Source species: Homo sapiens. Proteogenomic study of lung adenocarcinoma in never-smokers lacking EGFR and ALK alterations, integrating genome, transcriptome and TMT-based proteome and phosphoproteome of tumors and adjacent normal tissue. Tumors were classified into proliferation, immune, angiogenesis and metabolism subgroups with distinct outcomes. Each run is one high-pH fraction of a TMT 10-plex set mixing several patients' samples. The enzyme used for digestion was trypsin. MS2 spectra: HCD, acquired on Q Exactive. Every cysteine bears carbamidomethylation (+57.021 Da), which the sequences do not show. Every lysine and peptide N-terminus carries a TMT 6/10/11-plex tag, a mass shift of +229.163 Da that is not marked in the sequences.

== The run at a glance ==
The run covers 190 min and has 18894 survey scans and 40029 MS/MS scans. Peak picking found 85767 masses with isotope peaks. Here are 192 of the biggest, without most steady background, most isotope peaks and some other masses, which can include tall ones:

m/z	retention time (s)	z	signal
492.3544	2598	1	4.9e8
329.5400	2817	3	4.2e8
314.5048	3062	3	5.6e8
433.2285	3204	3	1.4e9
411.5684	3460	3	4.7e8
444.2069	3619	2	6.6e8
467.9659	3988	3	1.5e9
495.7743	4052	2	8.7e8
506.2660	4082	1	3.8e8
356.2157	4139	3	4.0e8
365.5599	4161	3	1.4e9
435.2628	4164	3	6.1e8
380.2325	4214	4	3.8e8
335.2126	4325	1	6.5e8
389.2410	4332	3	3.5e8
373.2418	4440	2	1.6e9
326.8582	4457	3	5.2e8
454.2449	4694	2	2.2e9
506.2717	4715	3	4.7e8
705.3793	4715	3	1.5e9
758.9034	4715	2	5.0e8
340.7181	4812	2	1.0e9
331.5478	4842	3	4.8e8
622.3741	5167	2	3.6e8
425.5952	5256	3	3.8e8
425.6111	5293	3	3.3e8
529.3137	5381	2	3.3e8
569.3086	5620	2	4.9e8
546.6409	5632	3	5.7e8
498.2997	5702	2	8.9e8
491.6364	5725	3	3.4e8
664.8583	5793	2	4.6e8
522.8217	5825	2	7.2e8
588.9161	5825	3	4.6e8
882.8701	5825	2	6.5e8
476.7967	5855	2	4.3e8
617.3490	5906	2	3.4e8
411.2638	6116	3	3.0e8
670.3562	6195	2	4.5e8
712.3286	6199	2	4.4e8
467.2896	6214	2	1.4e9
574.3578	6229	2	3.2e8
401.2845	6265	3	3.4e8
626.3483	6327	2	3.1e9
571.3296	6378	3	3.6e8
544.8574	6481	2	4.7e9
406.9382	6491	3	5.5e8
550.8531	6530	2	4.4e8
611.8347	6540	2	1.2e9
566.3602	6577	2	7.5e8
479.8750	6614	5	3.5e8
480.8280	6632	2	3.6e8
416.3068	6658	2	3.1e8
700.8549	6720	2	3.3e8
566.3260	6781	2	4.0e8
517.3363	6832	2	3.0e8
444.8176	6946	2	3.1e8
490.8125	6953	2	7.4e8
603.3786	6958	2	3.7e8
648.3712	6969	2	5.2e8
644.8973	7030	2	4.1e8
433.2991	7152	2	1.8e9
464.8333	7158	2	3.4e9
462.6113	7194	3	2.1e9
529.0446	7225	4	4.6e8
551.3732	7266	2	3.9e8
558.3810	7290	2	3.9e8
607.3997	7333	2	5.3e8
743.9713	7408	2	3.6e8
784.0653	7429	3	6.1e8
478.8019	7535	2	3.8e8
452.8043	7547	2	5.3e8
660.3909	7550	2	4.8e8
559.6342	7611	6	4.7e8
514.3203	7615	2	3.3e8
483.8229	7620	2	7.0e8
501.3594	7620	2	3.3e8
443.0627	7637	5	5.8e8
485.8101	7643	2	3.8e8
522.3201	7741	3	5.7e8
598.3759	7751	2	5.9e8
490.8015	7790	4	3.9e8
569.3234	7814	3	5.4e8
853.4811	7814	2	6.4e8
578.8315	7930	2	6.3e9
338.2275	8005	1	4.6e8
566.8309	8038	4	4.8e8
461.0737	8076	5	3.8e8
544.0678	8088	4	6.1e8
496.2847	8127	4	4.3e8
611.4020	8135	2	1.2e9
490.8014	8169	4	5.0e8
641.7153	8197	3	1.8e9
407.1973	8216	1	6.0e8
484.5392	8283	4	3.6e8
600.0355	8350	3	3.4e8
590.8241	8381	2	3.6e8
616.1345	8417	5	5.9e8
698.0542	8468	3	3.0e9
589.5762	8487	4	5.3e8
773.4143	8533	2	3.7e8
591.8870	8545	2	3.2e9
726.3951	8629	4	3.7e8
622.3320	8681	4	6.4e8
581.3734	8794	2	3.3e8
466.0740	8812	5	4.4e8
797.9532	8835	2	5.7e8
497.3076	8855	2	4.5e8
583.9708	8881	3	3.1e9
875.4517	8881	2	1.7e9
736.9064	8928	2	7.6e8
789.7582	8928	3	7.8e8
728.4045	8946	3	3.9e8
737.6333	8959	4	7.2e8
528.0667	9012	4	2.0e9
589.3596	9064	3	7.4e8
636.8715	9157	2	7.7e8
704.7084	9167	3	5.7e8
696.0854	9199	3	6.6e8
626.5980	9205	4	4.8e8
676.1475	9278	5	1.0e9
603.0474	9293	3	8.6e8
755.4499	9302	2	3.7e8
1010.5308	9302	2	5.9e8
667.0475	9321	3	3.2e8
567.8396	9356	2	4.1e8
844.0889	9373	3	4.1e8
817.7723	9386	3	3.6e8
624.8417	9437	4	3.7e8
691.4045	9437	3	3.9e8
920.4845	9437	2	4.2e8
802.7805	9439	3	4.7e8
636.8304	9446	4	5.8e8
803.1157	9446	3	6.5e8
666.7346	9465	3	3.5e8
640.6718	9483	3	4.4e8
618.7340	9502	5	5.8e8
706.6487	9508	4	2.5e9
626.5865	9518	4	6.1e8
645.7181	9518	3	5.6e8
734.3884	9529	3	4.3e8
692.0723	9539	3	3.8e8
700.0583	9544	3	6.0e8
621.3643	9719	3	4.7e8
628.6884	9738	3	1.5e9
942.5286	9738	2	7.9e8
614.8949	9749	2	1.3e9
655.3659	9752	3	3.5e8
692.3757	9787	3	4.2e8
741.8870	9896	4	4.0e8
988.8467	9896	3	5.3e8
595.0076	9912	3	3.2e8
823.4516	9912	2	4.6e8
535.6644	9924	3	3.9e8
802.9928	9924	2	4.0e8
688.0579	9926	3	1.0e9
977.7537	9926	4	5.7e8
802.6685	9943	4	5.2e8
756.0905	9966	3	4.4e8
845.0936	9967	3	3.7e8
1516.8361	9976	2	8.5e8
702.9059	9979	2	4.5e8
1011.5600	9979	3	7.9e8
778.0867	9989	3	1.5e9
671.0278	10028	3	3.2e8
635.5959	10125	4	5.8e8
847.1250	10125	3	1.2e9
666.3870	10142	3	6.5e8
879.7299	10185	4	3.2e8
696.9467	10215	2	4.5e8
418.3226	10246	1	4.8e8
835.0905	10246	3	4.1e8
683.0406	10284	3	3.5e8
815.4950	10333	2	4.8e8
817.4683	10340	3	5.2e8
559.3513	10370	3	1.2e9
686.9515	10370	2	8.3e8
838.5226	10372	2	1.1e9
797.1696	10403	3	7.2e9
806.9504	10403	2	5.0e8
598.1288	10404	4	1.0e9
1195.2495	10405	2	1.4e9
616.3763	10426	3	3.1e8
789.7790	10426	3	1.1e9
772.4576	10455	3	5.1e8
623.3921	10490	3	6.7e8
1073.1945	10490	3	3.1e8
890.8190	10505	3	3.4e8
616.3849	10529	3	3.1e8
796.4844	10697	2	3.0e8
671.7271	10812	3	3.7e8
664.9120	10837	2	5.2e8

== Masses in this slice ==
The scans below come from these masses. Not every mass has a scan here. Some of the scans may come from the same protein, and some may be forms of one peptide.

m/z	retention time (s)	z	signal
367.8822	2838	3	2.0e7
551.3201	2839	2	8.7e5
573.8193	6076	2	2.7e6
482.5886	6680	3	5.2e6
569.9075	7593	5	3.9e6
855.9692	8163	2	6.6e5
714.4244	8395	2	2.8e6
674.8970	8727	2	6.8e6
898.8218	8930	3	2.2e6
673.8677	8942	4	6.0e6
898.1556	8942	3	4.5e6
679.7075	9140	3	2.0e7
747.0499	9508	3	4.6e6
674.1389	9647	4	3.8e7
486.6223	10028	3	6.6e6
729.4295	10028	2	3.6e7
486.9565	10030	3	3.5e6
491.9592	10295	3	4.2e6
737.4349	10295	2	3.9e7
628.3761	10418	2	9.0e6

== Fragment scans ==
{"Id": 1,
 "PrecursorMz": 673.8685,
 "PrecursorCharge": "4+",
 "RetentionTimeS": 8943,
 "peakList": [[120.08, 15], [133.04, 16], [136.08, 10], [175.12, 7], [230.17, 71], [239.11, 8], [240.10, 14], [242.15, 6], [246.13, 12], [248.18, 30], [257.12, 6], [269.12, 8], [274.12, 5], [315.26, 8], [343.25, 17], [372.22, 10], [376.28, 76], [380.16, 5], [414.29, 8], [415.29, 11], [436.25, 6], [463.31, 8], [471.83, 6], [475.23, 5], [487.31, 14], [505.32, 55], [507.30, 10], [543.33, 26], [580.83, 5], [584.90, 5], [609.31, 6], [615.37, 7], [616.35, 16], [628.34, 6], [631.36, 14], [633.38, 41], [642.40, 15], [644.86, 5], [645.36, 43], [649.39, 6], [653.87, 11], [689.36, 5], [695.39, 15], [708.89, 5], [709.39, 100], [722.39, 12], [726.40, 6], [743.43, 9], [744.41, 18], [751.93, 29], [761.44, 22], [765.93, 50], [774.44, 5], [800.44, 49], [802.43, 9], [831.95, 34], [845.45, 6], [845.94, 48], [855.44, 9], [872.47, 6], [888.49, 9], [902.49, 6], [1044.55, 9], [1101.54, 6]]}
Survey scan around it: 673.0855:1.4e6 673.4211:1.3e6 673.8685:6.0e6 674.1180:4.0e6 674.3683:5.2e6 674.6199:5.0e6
Explained peaks: y1 = 376.28; y2 = 505.32; y3 = 633.38; y4 = 761.44; b1 = 343.25; b2 = 414.29; b3 = 543.33; b4 = 642.40; b7^2 = 507.30; b8^2 = 580.83; b9^2 = 645.36; b10^2 = 709.39; b11^2 = 765.93; b12^2 = 845.94; b13^2 = 902.49; y2-H2O = 487.31; y3-H2O = 615.37; y3-NH3 = 616.35; y4-H2O = 743.43; y4-NH3 = 744.41; y4-H2O^2 = 372.22; y5-NH3 = 872.47; y5-H2O^2 = 436.25; a1 = 315.26; internal-QL = 242.15; internal-LC-CO = 246.13; internal-QQ = 257.12; internal-LC = 274.12; imm(F) = 120.08; imm(C(cam)) = 133.04; tag ion = 230.17
Best match: LAEVSQRFEQLCLQQQEK
Confidence in the match: near certain, 99%
Source protein: Microtubule-actin cross-linking factor 1, isoforms 1/2/3/4/5 (MACF1, Q9UPN3)

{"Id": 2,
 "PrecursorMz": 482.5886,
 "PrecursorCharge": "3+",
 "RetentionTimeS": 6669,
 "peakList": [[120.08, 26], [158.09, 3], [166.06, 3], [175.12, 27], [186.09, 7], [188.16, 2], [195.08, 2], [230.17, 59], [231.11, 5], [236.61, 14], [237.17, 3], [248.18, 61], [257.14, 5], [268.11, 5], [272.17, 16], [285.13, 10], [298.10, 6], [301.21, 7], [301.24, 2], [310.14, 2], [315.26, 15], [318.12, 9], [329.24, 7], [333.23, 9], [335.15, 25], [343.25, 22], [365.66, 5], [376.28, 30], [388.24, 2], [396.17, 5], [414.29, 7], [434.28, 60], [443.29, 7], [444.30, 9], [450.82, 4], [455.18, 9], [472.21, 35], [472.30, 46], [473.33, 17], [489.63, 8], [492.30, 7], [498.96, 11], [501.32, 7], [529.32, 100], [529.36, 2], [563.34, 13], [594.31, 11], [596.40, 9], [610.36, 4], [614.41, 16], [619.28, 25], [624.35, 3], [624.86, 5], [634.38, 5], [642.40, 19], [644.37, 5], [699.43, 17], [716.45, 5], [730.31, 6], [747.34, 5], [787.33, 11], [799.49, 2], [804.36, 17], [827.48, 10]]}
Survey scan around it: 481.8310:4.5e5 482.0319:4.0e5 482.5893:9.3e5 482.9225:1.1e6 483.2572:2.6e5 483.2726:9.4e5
Explained peaks: y1 = 175.12; y2 = 335.15; y3 = 472.21; y3^2 = 236.61; y4 = 619.28; y4^2 = 310.14; y5 = 747.34; y6 = 804.36; b1 = 343.25; b2 = 472.30; b3 = 529.32; b4 = 642.40; b5 = 699.43; b6 = 827.48; y1-NH3 = 158.09; y2-NH3 = 318.12; y3-NH3 = 455.18; y5-NH3 = 730.31; y5-NH3^2 = 365.66; y6-NH3 = 787.33; a1 = 315.26; a2 = 444.30; a3 = 501.32; a4 = 614.41; a6 = 799.49; internal-GQ = 186.09; internal-FH-CO = 257.14; internal-FH = 285.13; internal-HC = 298.10; imm(F) = 120.08; tag ion = 230.17
Best match: LEGIGQFHCR
Confidence in the match: near certain, 99%
Source protein: Microtubule-actin cross-linking factor 1, isoforms 1/2/3/4/5 (MACF1, Q9UPN3)

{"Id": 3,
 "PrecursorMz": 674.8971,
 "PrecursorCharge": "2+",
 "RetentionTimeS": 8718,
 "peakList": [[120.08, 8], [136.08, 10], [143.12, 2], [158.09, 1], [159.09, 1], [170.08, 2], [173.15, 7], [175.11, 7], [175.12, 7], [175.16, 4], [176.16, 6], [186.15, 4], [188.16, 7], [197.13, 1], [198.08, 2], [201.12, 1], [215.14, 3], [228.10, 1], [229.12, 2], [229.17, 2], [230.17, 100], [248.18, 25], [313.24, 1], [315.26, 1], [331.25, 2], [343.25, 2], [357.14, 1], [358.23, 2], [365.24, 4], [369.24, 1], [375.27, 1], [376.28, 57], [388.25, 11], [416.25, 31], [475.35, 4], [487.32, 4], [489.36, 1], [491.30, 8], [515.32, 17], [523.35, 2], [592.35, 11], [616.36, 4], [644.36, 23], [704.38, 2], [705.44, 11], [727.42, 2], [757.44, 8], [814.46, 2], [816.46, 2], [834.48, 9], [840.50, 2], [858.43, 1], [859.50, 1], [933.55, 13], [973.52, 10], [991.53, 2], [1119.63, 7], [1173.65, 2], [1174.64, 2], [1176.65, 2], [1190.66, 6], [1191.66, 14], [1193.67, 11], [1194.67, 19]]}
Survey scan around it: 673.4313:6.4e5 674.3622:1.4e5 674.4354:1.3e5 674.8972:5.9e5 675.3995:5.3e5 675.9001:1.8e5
Explained peaks: y1 = 376.28; y2 = 491.30; y3 = 592.35; y4 = 705.44; y5 = 834.48; y6 = 933.55; b1 = 416.25; b2 = 515.32; b3 = 644.36; b4 = 757.44; b6 = 973.52; y5-H2O = 816.46; a1 = 388.25; a2 = 487.32; a3 = 616.36; internal-LT-H2O = 197.13; internal-VE-CO = 201.12; internal-LT = 215.14; internal-VE = 229.12; imm(W) = 159.09; tag ion = 230.17
Best match: WVELTDK
Confidence in the match: near certain, 99%
Source protein: Microtubule-actin cross-linking factor 1, isoforms 1/2/3/4/5 (MACF1, Q9UPN3)

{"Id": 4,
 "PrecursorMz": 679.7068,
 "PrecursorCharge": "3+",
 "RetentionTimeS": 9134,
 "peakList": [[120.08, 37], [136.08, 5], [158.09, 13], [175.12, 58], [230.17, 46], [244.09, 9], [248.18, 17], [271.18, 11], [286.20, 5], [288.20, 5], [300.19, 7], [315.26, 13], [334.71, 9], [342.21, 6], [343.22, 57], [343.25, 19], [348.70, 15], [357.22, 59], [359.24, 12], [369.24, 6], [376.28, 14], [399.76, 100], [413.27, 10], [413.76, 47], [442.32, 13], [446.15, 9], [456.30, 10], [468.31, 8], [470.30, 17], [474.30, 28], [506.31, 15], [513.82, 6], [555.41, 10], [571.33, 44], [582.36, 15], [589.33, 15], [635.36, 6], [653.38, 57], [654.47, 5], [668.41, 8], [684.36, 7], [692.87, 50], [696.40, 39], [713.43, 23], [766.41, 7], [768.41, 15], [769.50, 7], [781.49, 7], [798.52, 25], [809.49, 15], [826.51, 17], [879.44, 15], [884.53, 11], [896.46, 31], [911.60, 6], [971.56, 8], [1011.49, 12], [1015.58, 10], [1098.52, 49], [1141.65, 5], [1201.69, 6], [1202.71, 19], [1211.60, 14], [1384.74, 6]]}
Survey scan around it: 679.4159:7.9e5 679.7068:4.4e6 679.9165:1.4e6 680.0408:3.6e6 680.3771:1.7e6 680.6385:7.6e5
Explained peaks: y1 = 175.12; y2 = 288.20; y3 = 359.24; y4 = 506.31; y5 = 653.38; y6 = 768.41; y7 = 896.46; y8 = 1011.49; y9 = 1098.52; y10 = 1211.60; b3^2 = 300.19; b4 = 713.43; b4^2 = 357.22; b5 = 826.51; b5^2 = 413.76; b6^2 = 470.30; b7^2 = 513.82; b8 = 1141.65; b8^2 = 571.33; b9^2 = 635.36; b10 = 1384.74; b10^2 = 692.87; b11^2 = 766.41; y1-NH3 = 158.09; y2-NH3 = 271.18; y3-NH3 = 342.21; y7-NH3 = 879.44; b2-NH3 = 468.31; b3-NH3 = 582.36; b4-NH3 = 696.40; b4-NH3^2 = 348.70; b5-NH3 = 809.49; b10-NH3^2 = 684.36; a5 = 798.52; internal-DQ = 244.09; internal-SDQD = 446.15; imm(F) = 120.08; tag ion = 230.17
Best match: RVNNLISDQDFFALR
Confidence in the match: near certain, 99%
Source protein: LysM and putative peptidoglycan-binding domain-containing protein 3 (LYSMD3, Q7Z3D4)

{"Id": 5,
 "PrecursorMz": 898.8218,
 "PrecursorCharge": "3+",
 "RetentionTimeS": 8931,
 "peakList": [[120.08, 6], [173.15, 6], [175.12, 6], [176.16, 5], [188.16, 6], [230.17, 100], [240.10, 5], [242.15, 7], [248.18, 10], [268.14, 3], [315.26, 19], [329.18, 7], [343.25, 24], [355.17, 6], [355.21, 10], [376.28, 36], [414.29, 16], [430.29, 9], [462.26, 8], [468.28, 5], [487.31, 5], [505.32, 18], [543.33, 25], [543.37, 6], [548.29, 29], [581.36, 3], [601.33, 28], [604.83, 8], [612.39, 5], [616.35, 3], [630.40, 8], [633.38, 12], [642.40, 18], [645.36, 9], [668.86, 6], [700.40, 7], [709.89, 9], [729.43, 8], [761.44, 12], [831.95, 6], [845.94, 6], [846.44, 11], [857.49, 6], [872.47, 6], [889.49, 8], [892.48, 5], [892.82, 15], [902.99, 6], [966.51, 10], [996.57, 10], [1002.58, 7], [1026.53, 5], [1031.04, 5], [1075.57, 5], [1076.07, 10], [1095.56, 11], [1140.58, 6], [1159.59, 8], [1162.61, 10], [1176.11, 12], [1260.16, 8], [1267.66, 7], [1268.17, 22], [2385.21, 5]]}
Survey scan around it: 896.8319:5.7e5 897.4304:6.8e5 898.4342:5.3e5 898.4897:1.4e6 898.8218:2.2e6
Explained peaks: y1 = 376.28; y2 = 505.32; y3 = 633.38; y4 = 761.44; y5 = 889.49; y6 = 1002.58; y7 = 1162.61; y15^2 = 1075.57; b1 = 343.25; b2 = 414.29; b3 = 543.33; b4 = 642.40; b5 = 729.43; b6 = 857.49; b9^2 = 645.36; b12^2 = 845.94; b14^2 = 966.51; y2-H2O = 487.31; y3-NH3 = 616.35; y5-NH3 = 872.47; b7-NH3 = 996.57; a1 = 315.26; precursor-NH3^3 = 892.48; imm(F) = 120.08; tag ion = 230.17; b12^2 isotope = 846.44; precursor-NH3^3 isotope = 892.82; y15^2 isotope = 1076.07
Best match: LAEVSQRFEQLCLQQQEK isolated at M+2
Confidence in the match: toss-up, 55%
Next best: LAEVSQRFEQ[Deamidated]LCLQQQEK isolated at M+1 (toss-up, 40%)
A deamidated peptide is hard to tell from a heavier isotope of the unmodified one.
Source protein: Microtubule-actin cross-linking factor 1, isoforms 1/2/3/4/5 (MACF1, Q9UPN3)

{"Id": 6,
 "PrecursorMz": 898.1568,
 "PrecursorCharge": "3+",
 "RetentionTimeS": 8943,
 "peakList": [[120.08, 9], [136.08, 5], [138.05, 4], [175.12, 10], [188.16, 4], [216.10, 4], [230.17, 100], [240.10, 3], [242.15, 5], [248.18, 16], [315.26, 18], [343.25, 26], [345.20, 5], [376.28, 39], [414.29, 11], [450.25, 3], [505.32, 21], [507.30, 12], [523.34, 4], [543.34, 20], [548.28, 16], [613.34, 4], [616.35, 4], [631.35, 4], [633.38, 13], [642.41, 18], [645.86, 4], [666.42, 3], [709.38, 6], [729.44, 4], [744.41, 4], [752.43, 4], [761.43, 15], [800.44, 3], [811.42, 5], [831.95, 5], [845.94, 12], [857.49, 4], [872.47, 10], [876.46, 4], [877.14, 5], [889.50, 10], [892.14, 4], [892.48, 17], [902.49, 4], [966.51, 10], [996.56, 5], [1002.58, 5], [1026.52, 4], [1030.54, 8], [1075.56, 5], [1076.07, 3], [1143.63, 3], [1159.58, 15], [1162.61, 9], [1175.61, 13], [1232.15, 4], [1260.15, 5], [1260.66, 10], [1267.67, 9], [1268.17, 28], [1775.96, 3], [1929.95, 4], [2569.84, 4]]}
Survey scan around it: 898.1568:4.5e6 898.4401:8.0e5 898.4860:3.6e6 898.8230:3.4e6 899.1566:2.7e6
The same neutral mass as scan 1, at another charge and at about the same time. Recurring here: scan 1's b4, b7^2, b12^2, b13^2, y1, y2, y3 and y4.
Explained peaks: y1 = 376.28; y2 = 505.32; y3 = 633.38; y4 = 761.43; y5 = 889.50; y6 = 1002.58; y7 = 1162.61; y17^2 = 1175.61; b1 = 343.25; b2 = 414.29; b3 = 543.34; b4 = 642.41; b5 = 729.44; b6 = 857.49; b7^2 = 507.30; b12^2 = 845.94; b13^2 = 902.49; b14^2 = 966.51; b15^2 = 1030.54; y3-NH3 = 616.35; y4-NH3 = 744.41; y5-NH3 = 872.47; b7-NH3 = 996.56; b8-NH3 = 1143.63; a1 = 315.26; precursor-NH3^3 = 892.48; internal-SQ = 216.10; internal-QL = 242.15; imm(F) = 120.08; tag ion = 230.17
Best match: LAEVSQRFEQLCLQQQEK
Confidence in the match: near certain, 99%
Source protein: Microtubule-actin cross-linking factor 1, isoforms 1/2/3/4/5 (MACF1, Q9UPN3)

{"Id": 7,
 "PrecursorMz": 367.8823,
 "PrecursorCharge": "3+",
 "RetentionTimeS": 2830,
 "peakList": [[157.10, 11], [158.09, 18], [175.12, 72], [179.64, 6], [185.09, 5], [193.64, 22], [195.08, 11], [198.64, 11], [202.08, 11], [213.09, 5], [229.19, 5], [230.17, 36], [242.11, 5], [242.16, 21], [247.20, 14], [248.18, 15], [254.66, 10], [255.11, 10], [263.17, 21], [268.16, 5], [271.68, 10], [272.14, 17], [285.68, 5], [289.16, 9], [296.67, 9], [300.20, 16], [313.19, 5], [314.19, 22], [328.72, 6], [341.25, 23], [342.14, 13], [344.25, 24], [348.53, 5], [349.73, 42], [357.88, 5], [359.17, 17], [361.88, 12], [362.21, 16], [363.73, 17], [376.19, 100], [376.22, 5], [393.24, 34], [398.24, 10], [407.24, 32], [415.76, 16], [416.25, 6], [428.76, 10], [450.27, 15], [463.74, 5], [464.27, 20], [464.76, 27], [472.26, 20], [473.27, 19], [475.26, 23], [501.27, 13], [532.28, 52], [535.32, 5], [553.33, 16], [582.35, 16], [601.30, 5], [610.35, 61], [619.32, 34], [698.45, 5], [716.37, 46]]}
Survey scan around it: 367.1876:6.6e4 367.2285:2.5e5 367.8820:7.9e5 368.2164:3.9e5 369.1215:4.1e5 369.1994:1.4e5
Explained peaks: y1 = 175.12; y2 = 289.16; y3 = 376.19; y4 = 475.26; y5 = 532.28; y6 = 619.32; y7 = 716.37; b1^2 = 193.64; b3^2 = 285.68; b4^2 = 314.19; b5^2 = 363.73; b6^2 = 407.24; b7^2 = 464.27; y1-NH3 = 158.09; y2-NH3 = 272.14; y3-NH3 = 359.17; y6-H2O = 601.30; b3-NH3 = 553.33; b4-NH3 = 610.35; b6-H2O^2 = 398.24; precursor-H2O^3 = 361.88; precursor-NH3^3 = 362.21; internal-GV = 157.10; internal-PS = 185.09; internal-SN = 202.08; internal-PSG = 242.11; tag ion = 230.17
Best match: RPSGVSNR
Confidence in the match: near certain, 99%
Source protein: Immunoglobulin lambda variable 2-14 (IGLV2-14, P01704) (or a close relative)

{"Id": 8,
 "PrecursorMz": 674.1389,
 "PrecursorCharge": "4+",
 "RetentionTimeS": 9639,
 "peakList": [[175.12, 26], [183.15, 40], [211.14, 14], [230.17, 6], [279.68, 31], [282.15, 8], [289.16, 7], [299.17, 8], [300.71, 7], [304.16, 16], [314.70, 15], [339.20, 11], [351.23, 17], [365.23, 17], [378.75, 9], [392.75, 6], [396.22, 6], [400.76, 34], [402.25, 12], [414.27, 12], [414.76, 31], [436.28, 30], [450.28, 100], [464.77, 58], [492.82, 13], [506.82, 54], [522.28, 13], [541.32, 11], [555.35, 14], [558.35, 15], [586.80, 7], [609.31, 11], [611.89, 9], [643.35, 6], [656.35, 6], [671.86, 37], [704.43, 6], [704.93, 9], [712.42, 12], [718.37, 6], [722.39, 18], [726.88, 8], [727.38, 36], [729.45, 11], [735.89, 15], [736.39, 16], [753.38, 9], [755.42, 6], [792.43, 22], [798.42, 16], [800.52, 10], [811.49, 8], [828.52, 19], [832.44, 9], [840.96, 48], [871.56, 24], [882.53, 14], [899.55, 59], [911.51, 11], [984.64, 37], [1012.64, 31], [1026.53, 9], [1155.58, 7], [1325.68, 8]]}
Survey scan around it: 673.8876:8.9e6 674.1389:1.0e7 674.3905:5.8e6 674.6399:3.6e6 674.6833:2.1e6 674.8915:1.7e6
Explained peaks: y1 = 175.12; y2 = 289.16; y3 = 402.25; y4 = 558.35; y4^2 = 279.68; y8^2 = 464.77; y9^2 = 522.28; y10^2 = 586.80; y11^2 = 643.35; y12^2 = 671.86; y13^2 = 735.89; y14^2 = 792.43; y15^2 = 840.96; b3^2 = 314.70; b4 = 729.45; b4^2 = 365.23; b5 = 828.52; b5^2 = 414.76; b6 = 899.55; b6^2 = 450.28; b7 = 1012.64; b7^2 = 506.82; b8^2 = 555.35; b9^2 = 611.89; b11^2 = 704.43; y4-NH3 = 541.32; y5-NH3 = 656.35; y6-NH3 = 727.38; y7-NH3 = 798.42; y8-NH3 = 911.51; y9-NH3 = 1026.53; y10-NH3 = 1155.58; y12-NH3 = 1325.68; y13-H2O^2 = 726.88; y15-NH3^2 = 832.44; b4-NH3 = 712.42; b5-NH3 = 811.49; b6-NH3 = 882.53; a5 = 800.52; a6 = 871.56; a7 = 984.64; internal-LP-CO = 183.15; internal-LP = 211.14; internal-LQG = 299.17; internal-PLQ = 339.20; internal-PLQG = 396.22; tag ion = 230.17; b11^2 isotope = 704.93; y13^2 isotope = 736.39
Best match: RLETVALPLQGLEDLAADRINR isolated at M+1
Confidence in the match: near certain, 99%
Source protein: Microtubule-actin cross-linking factor 1, isoforms 1/2/3/4/5 (MACF1, Q9UPN3)

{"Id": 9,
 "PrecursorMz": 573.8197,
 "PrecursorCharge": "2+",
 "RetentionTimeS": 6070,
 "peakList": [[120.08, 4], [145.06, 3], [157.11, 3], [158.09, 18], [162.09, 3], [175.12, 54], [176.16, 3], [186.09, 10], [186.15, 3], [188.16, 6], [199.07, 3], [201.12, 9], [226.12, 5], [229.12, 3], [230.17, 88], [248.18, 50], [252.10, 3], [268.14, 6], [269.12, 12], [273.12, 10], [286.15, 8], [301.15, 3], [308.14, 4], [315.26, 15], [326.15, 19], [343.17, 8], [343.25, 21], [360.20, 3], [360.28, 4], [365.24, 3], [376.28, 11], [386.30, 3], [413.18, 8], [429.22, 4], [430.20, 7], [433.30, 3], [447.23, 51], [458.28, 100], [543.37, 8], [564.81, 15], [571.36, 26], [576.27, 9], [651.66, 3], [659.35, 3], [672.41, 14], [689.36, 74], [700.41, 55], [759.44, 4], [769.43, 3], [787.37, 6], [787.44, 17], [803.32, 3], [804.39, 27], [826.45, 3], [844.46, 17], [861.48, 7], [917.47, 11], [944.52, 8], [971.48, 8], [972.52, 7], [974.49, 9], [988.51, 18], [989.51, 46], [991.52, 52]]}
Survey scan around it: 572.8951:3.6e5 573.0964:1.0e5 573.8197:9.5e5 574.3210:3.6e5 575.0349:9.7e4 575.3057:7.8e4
Explained peaks: y1 = 175.12; y3 = 360.20; y4 = 447.23; y5 = 576.27; y6 = 689.36; y7 = 804.39; b1 = 343.25; b2 = 458.28; b3 = 571.36; b4 = 700.41; b5 = 787.44; b6 = 844.46; b7 = 972.52; y1-H2O = 157.11; y1-NH3 = 158.09; y2-NH3 = 286.15; y3-NH3 = 343.17; y4-H2O = 429.22; y4-NH3 = 430.20; b5-H2O = 769.43; b6-H2O = 826.45; a1 = 315.26; a3 = 543.37; a4 = 672.41; a5 = 759.44; a7 = 944.52; precursor-H2O^2 = 564.81; internal-SG = 145.06; internal-GQ = 186.09; internal-DI-CO = 201.12; internal-DI = 229.12; internal-SGQ = 273.12; tag ion = 230.17
Best match: IDIESGQR
Confidence in the match: near certain, 99%
Source protein: Microtubule-actin cross-linking factor 1, isoforms 1/2/3/4/5 (MACF1, Q9UPN3)

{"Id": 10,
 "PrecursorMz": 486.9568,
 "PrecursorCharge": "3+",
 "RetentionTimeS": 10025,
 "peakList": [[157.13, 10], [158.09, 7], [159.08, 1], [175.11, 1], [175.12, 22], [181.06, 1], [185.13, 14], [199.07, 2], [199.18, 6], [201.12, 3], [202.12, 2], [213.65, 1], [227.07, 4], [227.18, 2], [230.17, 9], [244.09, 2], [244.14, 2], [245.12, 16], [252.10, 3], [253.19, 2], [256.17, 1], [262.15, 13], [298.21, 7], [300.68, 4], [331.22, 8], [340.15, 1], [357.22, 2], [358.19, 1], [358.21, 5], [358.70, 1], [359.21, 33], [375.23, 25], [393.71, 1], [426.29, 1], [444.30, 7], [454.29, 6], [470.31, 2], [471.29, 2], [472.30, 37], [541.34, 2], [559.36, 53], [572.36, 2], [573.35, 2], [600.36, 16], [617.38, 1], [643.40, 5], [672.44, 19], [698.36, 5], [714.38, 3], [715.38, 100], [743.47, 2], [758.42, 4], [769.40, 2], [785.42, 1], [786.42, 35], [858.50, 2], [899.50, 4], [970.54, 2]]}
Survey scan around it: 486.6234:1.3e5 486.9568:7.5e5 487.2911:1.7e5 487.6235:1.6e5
Explained peaks: y1 = 175.12; y2 = 262.15; y3 = 375.23; y5 = 559.36; y6 = 672.44; y7 = 743.47; y8 = 858.50; b1 = 359.21; b2 = 472.30; b3 = 600.36; b4 = 715.38; b5 = 786.42; b6 = 899.50; b7 = 970.54; y1-NH3 = 158.09; y2-H2O = 244.14; y2-NH3 = 245.12; y3-H2O = 357.22; y3-NH3 = 358.21; y4-H2O = 470.31; y4-NH3 = 471.29; y5-H2O = 541.34; b2-H2O = 454.29; b4-NH3 = 698.36; b5-NH3 = 769.40; a1 = 331.22; a2 = 444.30; a3 = 572.36; a5 = 758.42; internal-AL-CO = 157.13; internal-AL = 185.13; internal-LI-CO = 199.18; internal-IS = 201.12; internal-LI = 227.18; internal-QD = 244.09; internal-ALA = 256.17; internal-LAL = 298.21; tag ion = 230.17
Best match: ELQDALALISR isolated at M+1
Confidence in the match: near certain, 99%
Source protein: Microtubule-actin cross-linking factor 1, isoforms 1/2/3/4/5 (MACF1, Q9UPN3)

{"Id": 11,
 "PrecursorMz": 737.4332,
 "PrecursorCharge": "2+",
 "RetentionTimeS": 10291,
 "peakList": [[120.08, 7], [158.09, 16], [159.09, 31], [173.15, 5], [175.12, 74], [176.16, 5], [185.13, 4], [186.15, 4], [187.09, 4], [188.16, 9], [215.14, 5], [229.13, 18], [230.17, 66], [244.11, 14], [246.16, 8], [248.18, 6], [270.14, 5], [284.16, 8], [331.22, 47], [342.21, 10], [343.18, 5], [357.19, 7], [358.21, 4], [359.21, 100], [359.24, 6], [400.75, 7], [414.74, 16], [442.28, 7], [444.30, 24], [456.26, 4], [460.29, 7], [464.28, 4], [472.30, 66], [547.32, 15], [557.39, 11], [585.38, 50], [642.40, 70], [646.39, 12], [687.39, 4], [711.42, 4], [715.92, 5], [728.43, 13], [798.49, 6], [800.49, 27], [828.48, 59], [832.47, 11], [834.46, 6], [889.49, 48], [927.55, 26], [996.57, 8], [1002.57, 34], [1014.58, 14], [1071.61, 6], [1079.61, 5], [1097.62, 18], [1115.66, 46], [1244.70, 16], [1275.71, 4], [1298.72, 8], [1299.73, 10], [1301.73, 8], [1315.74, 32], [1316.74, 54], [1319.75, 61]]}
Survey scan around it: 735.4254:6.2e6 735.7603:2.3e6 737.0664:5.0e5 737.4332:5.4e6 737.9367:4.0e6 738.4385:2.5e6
Explained peaks: y1 = 175.12; y2 = 246.16; y3 = 359.24; y4 = 460.29; y5 = 547.32; y6 = 646.39; y7 = 832.47; y8 = 889.49; y9 = 1002.57; y10 = 1115.66; b1 = 359.21; b2 = 472.30; b3 = 585.38; b4 = 642.40; b5 = 828.48; b6 = 927.55; b7 = 1014.58; y1-NH3 = 158.09; y2-NH3 = 229.13; y3-NH3 = 342.21; y4-H2O = 442.28; b7-H2O = 996.57; b8-H2O = 1097.62; a1 = 331.22; a2 = 444.30; a3 = 557.39; a5 = 800.49; precursor-H2O^2 = 728.43; internal-LA = 185.13; internal-TL = 215.14; internal-GW = 244.11; internal-GWV = 343.18; internal-LGW = 357.19; internal-LGWV = 456.26; imm(W) = 159.09; tag ion = 230.17
Best match: ELLGWVSTLAR
Confidence in the match: near certain, 99%
Source protein: Microtubule-actin cross-linking factor 1, isoforms 1/2/3/4/5 (MACF1, Q9UPN3)

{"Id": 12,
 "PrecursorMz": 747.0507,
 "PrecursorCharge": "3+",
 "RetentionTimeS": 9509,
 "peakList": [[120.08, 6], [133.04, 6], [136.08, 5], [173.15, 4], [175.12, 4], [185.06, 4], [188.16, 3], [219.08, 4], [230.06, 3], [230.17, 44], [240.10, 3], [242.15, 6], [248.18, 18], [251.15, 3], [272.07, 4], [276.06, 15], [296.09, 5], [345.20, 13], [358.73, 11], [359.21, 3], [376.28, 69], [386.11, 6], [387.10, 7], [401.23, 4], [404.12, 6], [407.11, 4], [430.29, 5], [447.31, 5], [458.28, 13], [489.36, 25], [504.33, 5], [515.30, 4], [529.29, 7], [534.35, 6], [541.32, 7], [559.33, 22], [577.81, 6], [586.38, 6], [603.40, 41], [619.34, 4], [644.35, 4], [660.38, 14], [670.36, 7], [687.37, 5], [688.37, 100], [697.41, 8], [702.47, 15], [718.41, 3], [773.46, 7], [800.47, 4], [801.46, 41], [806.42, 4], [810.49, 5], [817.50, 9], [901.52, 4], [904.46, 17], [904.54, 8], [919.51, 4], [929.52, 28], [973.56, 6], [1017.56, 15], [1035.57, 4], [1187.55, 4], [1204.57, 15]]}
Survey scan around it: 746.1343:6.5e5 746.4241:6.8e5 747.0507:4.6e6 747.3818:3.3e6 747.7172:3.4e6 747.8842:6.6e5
Explained peaks: y1 = 376.28; y2 = 489.36; y3 = 603.40; y4 = 702.47; y5 = 817.50; y6 = 904.54; y7 = 1035.57; b1 = 345.20; b2 = 458.28; b3 = 559.33; b4 = 688.37; b5 = 801.46; b6 = 929.52; b8 = 1204.57; y3-NH3 = 586.38; y5-NH3 = 800.47; y7-H2O = 1017.56; b3-H2O = 541.32; b4-H2O = 670.36; b8-NH3 = 1187.55; a2 = 430.29; a4 = 660.38; a5 = 773.46; a6 = 901.52; internal-MS = 219.08; internal-IQ = 242.15; internal-CD = 276.06; internal-QCD = 404.12; internal-CDM = 407.11; imm(C(cam)) = 133.04; tag ion = 230.17
Best match: DLTEIQCDMSDVNLK
Confidence in the match: near certain, 99%
Source protein: Microtubule-actin cross-linking factor 1, isoforms 1/2/3/4/5 (MACF1, Q9UPN3)

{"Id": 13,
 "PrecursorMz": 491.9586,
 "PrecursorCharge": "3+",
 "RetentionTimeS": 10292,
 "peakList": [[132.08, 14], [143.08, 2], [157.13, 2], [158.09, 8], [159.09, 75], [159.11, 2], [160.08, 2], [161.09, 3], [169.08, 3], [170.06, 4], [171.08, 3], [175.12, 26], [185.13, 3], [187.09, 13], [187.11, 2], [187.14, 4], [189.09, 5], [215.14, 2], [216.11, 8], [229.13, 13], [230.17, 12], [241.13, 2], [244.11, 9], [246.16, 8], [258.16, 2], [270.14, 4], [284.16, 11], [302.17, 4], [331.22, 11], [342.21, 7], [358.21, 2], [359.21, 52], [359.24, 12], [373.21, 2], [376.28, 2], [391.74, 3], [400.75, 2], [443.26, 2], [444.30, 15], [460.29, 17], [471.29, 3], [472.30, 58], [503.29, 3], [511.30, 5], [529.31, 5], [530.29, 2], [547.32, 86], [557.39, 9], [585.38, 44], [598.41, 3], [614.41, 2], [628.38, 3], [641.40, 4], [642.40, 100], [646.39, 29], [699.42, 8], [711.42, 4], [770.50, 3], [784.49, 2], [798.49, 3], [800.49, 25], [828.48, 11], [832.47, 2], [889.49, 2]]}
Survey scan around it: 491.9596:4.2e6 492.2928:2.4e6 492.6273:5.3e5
Same neutral mass as scan 11, at another charge and at about the same time. Shared peaks include scan 11's y1, y2, y3, y4, y5, y6, y7 and y8.
Explained peaks: y1 = 175.12; y2 = 246.16; y3 = 359.24; y4 = 460.29; y5 = 547.32; y6 = 646.39; y7 = 832.47; y8 = 889.49; b1 = 359.21; b2 = 472.30; b3 = 585.38; b4 = 642.40; b5 = 828.48; y1-NH3 = 158.09; y2-NH3 = 229.13; y3-NH3 = 342.21; y4-NH3 = 443.26; y5-H2O = 529.31; y5-NH3 = 530.29; y6-H2O = 628.38; a1 = 331.22; a2 = 444.30; a3 = 557.39; a4 = 614.41; a5 = 800.49; internal-LA-CO = 157.13; internal-VS-CO = 159.11; internal-ST-CO = 161.09; internal-ST-H2O = 171.08; internal-LA = 185.13; internal-VS = 187.11; internal-TL-CO = 187.14; internal-ST = 189.09; internal-TL = 215.14; internal-GW-CO = 216.11; internal-GW = 244.11; internal-STL-H2O = 284.16; internal-STL = 302.17; internal-STLA = 373.21; imm(W) = 159.09; tag ion = 230.17
Best match: ELLGWVSTLAR
Confidence in the match: near certain, 99%
Source protein: Microtubule-actin cross-linking factor 1, isoforms 1/2/3/4/5 (MACF1, Q9UPN3)

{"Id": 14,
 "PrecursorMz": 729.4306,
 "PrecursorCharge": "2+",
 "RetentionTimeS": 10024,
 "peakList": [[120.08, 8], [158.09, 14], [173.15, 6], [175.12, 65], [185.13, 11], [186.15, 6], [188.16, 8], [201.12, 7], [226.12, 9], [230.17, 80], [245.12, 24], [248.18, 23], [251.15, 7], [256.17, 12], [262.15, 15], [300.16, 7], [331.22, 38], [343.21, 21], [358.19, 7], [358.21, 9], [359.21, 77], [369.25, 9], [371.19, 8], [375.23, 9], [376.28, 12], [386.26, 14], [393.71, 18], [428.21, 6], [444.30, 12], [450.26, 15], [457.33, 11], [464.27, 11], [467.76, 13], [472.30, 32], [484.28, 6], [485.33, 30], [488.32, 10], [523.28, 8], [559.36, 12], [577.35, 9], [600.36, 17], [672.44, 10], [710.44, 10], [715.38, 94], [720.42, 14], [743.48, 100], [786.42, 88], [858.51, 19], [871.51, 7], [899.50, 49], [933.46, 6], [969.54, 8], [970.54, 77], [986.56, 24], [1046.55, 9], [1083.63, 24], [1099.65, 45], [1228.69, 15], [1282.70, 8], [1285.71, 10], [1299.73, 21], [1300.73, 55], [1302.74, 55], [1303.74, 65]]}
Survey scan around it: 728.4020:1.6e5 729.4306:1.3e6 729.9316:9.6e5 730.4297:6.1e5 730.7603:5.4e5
Explained peaks: y1 = 175.12; y2 = 262.15; y3 = 375.23; y4 = 488.32; y5 = 559.36; y6 = 672.44; y7 = 743.48; y8 = 858.51; y9 = 986.56; y10 = 1099.65; b1 = 359.21; b2 = 472.30; b3 = 600.36; b4 = 715.38; b5 = 786.42; b6 = 899.50; b7 = 970.54; b8 = 1083.63; y1-NH3 = 158.09; y2-NH3 = 245.12; y3-NH3 = 358.21; y9-NH3 = 969.54; a1 = 331.22; a2 = 444.30; a6 = 871.51; precursor-H2O^2 = 720.42; internal-AL = 185.13; internal-IS = 201.12; internal-ALA = 256.17; internal-DAL = 300.16; internal-ALAL = 369.25; internal-DALA = 371.19; internal-LQDA = 428.21; tag ion = 230.17
Best match: ELQDALALISR
Confidence in the match: near certain, 99%
Source protein: Microtubule-actin cross-linking factor 1, isoforms 1/2/3/4/5 (MACF1, Q9UPN3)

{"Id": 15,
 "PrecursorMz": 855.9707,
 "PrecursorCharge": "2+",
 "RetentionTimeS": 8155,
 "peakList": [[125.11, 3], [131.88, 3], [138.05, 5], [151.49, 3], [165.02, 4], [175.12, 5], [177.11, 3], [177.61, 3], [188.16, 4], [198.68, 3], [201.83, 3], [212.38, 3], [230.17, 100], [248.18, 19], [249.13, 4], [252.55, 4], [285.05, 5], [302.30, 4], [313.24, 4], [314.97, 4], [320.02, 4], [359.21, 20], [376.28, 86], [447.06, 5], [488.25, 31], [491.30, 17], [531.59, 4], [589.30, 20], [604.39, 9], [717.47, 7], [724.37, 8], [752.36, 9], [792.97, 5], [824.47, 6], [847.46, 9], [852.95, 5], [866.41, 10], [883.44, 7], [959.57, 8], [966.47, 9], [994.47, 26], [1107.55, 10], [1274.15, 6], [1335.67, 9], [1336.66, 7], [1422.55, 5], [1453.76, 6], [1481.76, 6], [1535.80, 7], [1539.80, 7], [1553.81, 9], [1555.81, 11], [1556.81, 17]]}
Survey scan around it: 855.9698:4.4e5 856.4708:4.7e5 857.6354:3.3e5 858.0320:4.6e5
Explained peaks: y1 = 376.28; y2 = 491.30; y3 = 604.39; y4 = 717.47; y6 = 959.57; b1 = 359.21; b2 = 488.25; b3 = 589.30; b4 = 752.36; b5 = 866.41; b6 = 994.47; b7 = 1107.55; b9 = 1335.67; a4 = 724.37; a6 = 966.47; precursor-NH3^2 = 847.46; tag ion = 230.17
Best match: EETYNQLLDK
Confidence in the match: near certain, 99%
Source protein: Microtubule-actin cross-linking factor 1, isoforms 1/2/3/4/5 (MACF1, Q9UPN3)

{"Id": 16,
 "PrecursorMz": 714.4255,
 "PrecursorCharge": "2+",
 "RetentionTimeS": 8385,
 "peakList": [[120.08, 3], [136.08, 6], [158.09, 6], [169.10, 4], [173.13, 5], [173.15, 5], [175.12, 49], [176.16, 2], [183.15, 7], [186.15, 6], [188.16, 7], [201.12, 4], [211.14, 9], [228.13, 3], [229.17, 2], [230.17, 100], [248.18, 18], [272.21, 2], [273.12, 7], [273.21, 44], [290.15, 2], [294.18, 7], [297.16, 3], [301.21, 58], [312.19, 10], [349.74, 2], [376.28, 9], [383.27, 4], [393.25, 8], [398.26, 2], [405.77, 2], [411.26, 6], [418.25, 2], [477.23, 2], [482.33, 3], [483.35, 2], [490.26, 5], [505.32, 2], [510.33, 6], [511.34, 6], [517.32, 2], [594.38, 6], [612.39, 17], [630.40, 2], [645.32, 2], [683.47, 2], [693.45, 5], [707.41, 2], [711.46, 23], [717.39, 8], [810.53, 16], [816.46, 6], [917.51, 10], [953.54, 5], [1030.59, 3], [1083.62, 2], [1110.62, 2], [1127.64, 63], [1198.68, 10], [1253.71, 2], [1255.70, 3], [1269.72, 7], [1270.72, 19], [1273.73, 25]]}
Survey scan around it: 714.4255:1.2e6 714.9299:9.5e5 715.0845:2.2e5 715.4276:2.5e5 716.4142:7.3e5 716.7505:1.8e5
Explained peaks: y1 = 175.12; y2 = 290.15; y4 = 490.26; y6 = 717.39; y7 = 816.46; y8 = 917.51; y9 = 1030.59; y10 = 1127.64; b1 = 301.21; b2 = 398.26; b3 = 511.34; b4 = 612.39; b5 = 711.46; b6 = 810.53; y1-NH3 = 158.09; y2-NH3 = 273.12; y10-NH3 = 1110.62; b4-H2O = 594.38; b5-H2O = 693.45; a1 = 273.21; a3 = 483.35; a5 = 683.47; internal-TV-CO = 173.13; internal-PL-CO = 183.15; internal-TV = 201.12; internal-PL = 211.14; internal-VQ = 228.13; internal-PLT-H2O = 294.18; internal-PLT = 312.19; internal-PLTV = 411.26; internal-PLTVV = 510.33; tag ion = 230.17
Best match: APLTVVQSIDR
Confidence in the match: near certain, 99%
Source protein: Microtubule-actin cross-linking factor 1, isoforms 1/2/3/4/5 (MACF1, Q9UPN3)

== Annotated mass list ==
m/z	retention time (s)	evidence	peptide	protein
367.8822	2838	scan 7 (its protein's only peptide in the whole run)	RPSGVSNR	IGLV2-14 (or a close relative) (rests on one peptide)
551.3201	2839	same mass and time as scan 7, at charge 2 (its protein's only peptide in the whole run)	RPSGVSNR	IGLV2-14 (or a close relative) (rests on one peptide)
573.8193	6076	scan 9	IDIESGQR	MACF1
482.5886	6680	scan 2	LEGIGQFHCR	MACF1
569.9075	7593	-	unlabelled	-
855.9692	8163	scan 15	EETYNQLLDK	MACF1
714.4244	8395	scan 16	APLTVVQSIDR	MACF1
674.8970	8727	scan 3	WVELTDK	MACF1
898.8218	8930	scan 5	LAEVSQRFEQLCLQQQEK isolated at M+2 (uncertain)	MACF1
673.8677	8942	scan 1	LAEVSQRFEQLCLQQQEK	MACF1
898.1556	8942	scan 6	LAEVSQRFEQLCLQQQEK	MACF1
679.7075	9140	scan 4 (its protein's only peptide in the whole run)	RVNNLISDQDFFALR	LYSMD3 (rests on one peptide)
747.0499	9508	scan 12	DLTEIQCDMSDVNLK	MACF1
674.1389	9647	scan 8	RLETVALPLQGLEDLAADRINR isolated at M+1	MACF1
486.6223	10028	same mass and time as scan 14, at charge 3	ELQDALALISR	MACF1
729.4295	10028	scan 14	ELQDALALISR	MACF1
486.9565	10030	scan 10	ELQDALALISR isolated at M+1	MACF1
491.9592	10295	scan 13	ELLGWVSTLAR	MACF1
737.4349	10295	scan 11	ELLGWVSTLAR	MACF1
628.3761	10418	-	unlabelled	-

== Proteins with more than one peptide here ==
- Scans 1, 2, 3, 5, 6, 8, 9, 10, 11, 12, 13, 14, 15 and 16: 10 peptides of Microtubule-actin cross-linking factor 1, isoforms 1/2/3/4/5 (MACF1, Q9UPN3). These scans cover residues 1433-1443, 1619-1629, 2481-2491, 2643-2650, 4195-4212, 4431-4445, 4669-4675, 4771-4792, 5123-5132 and 6386-6395 of its 7388 residues.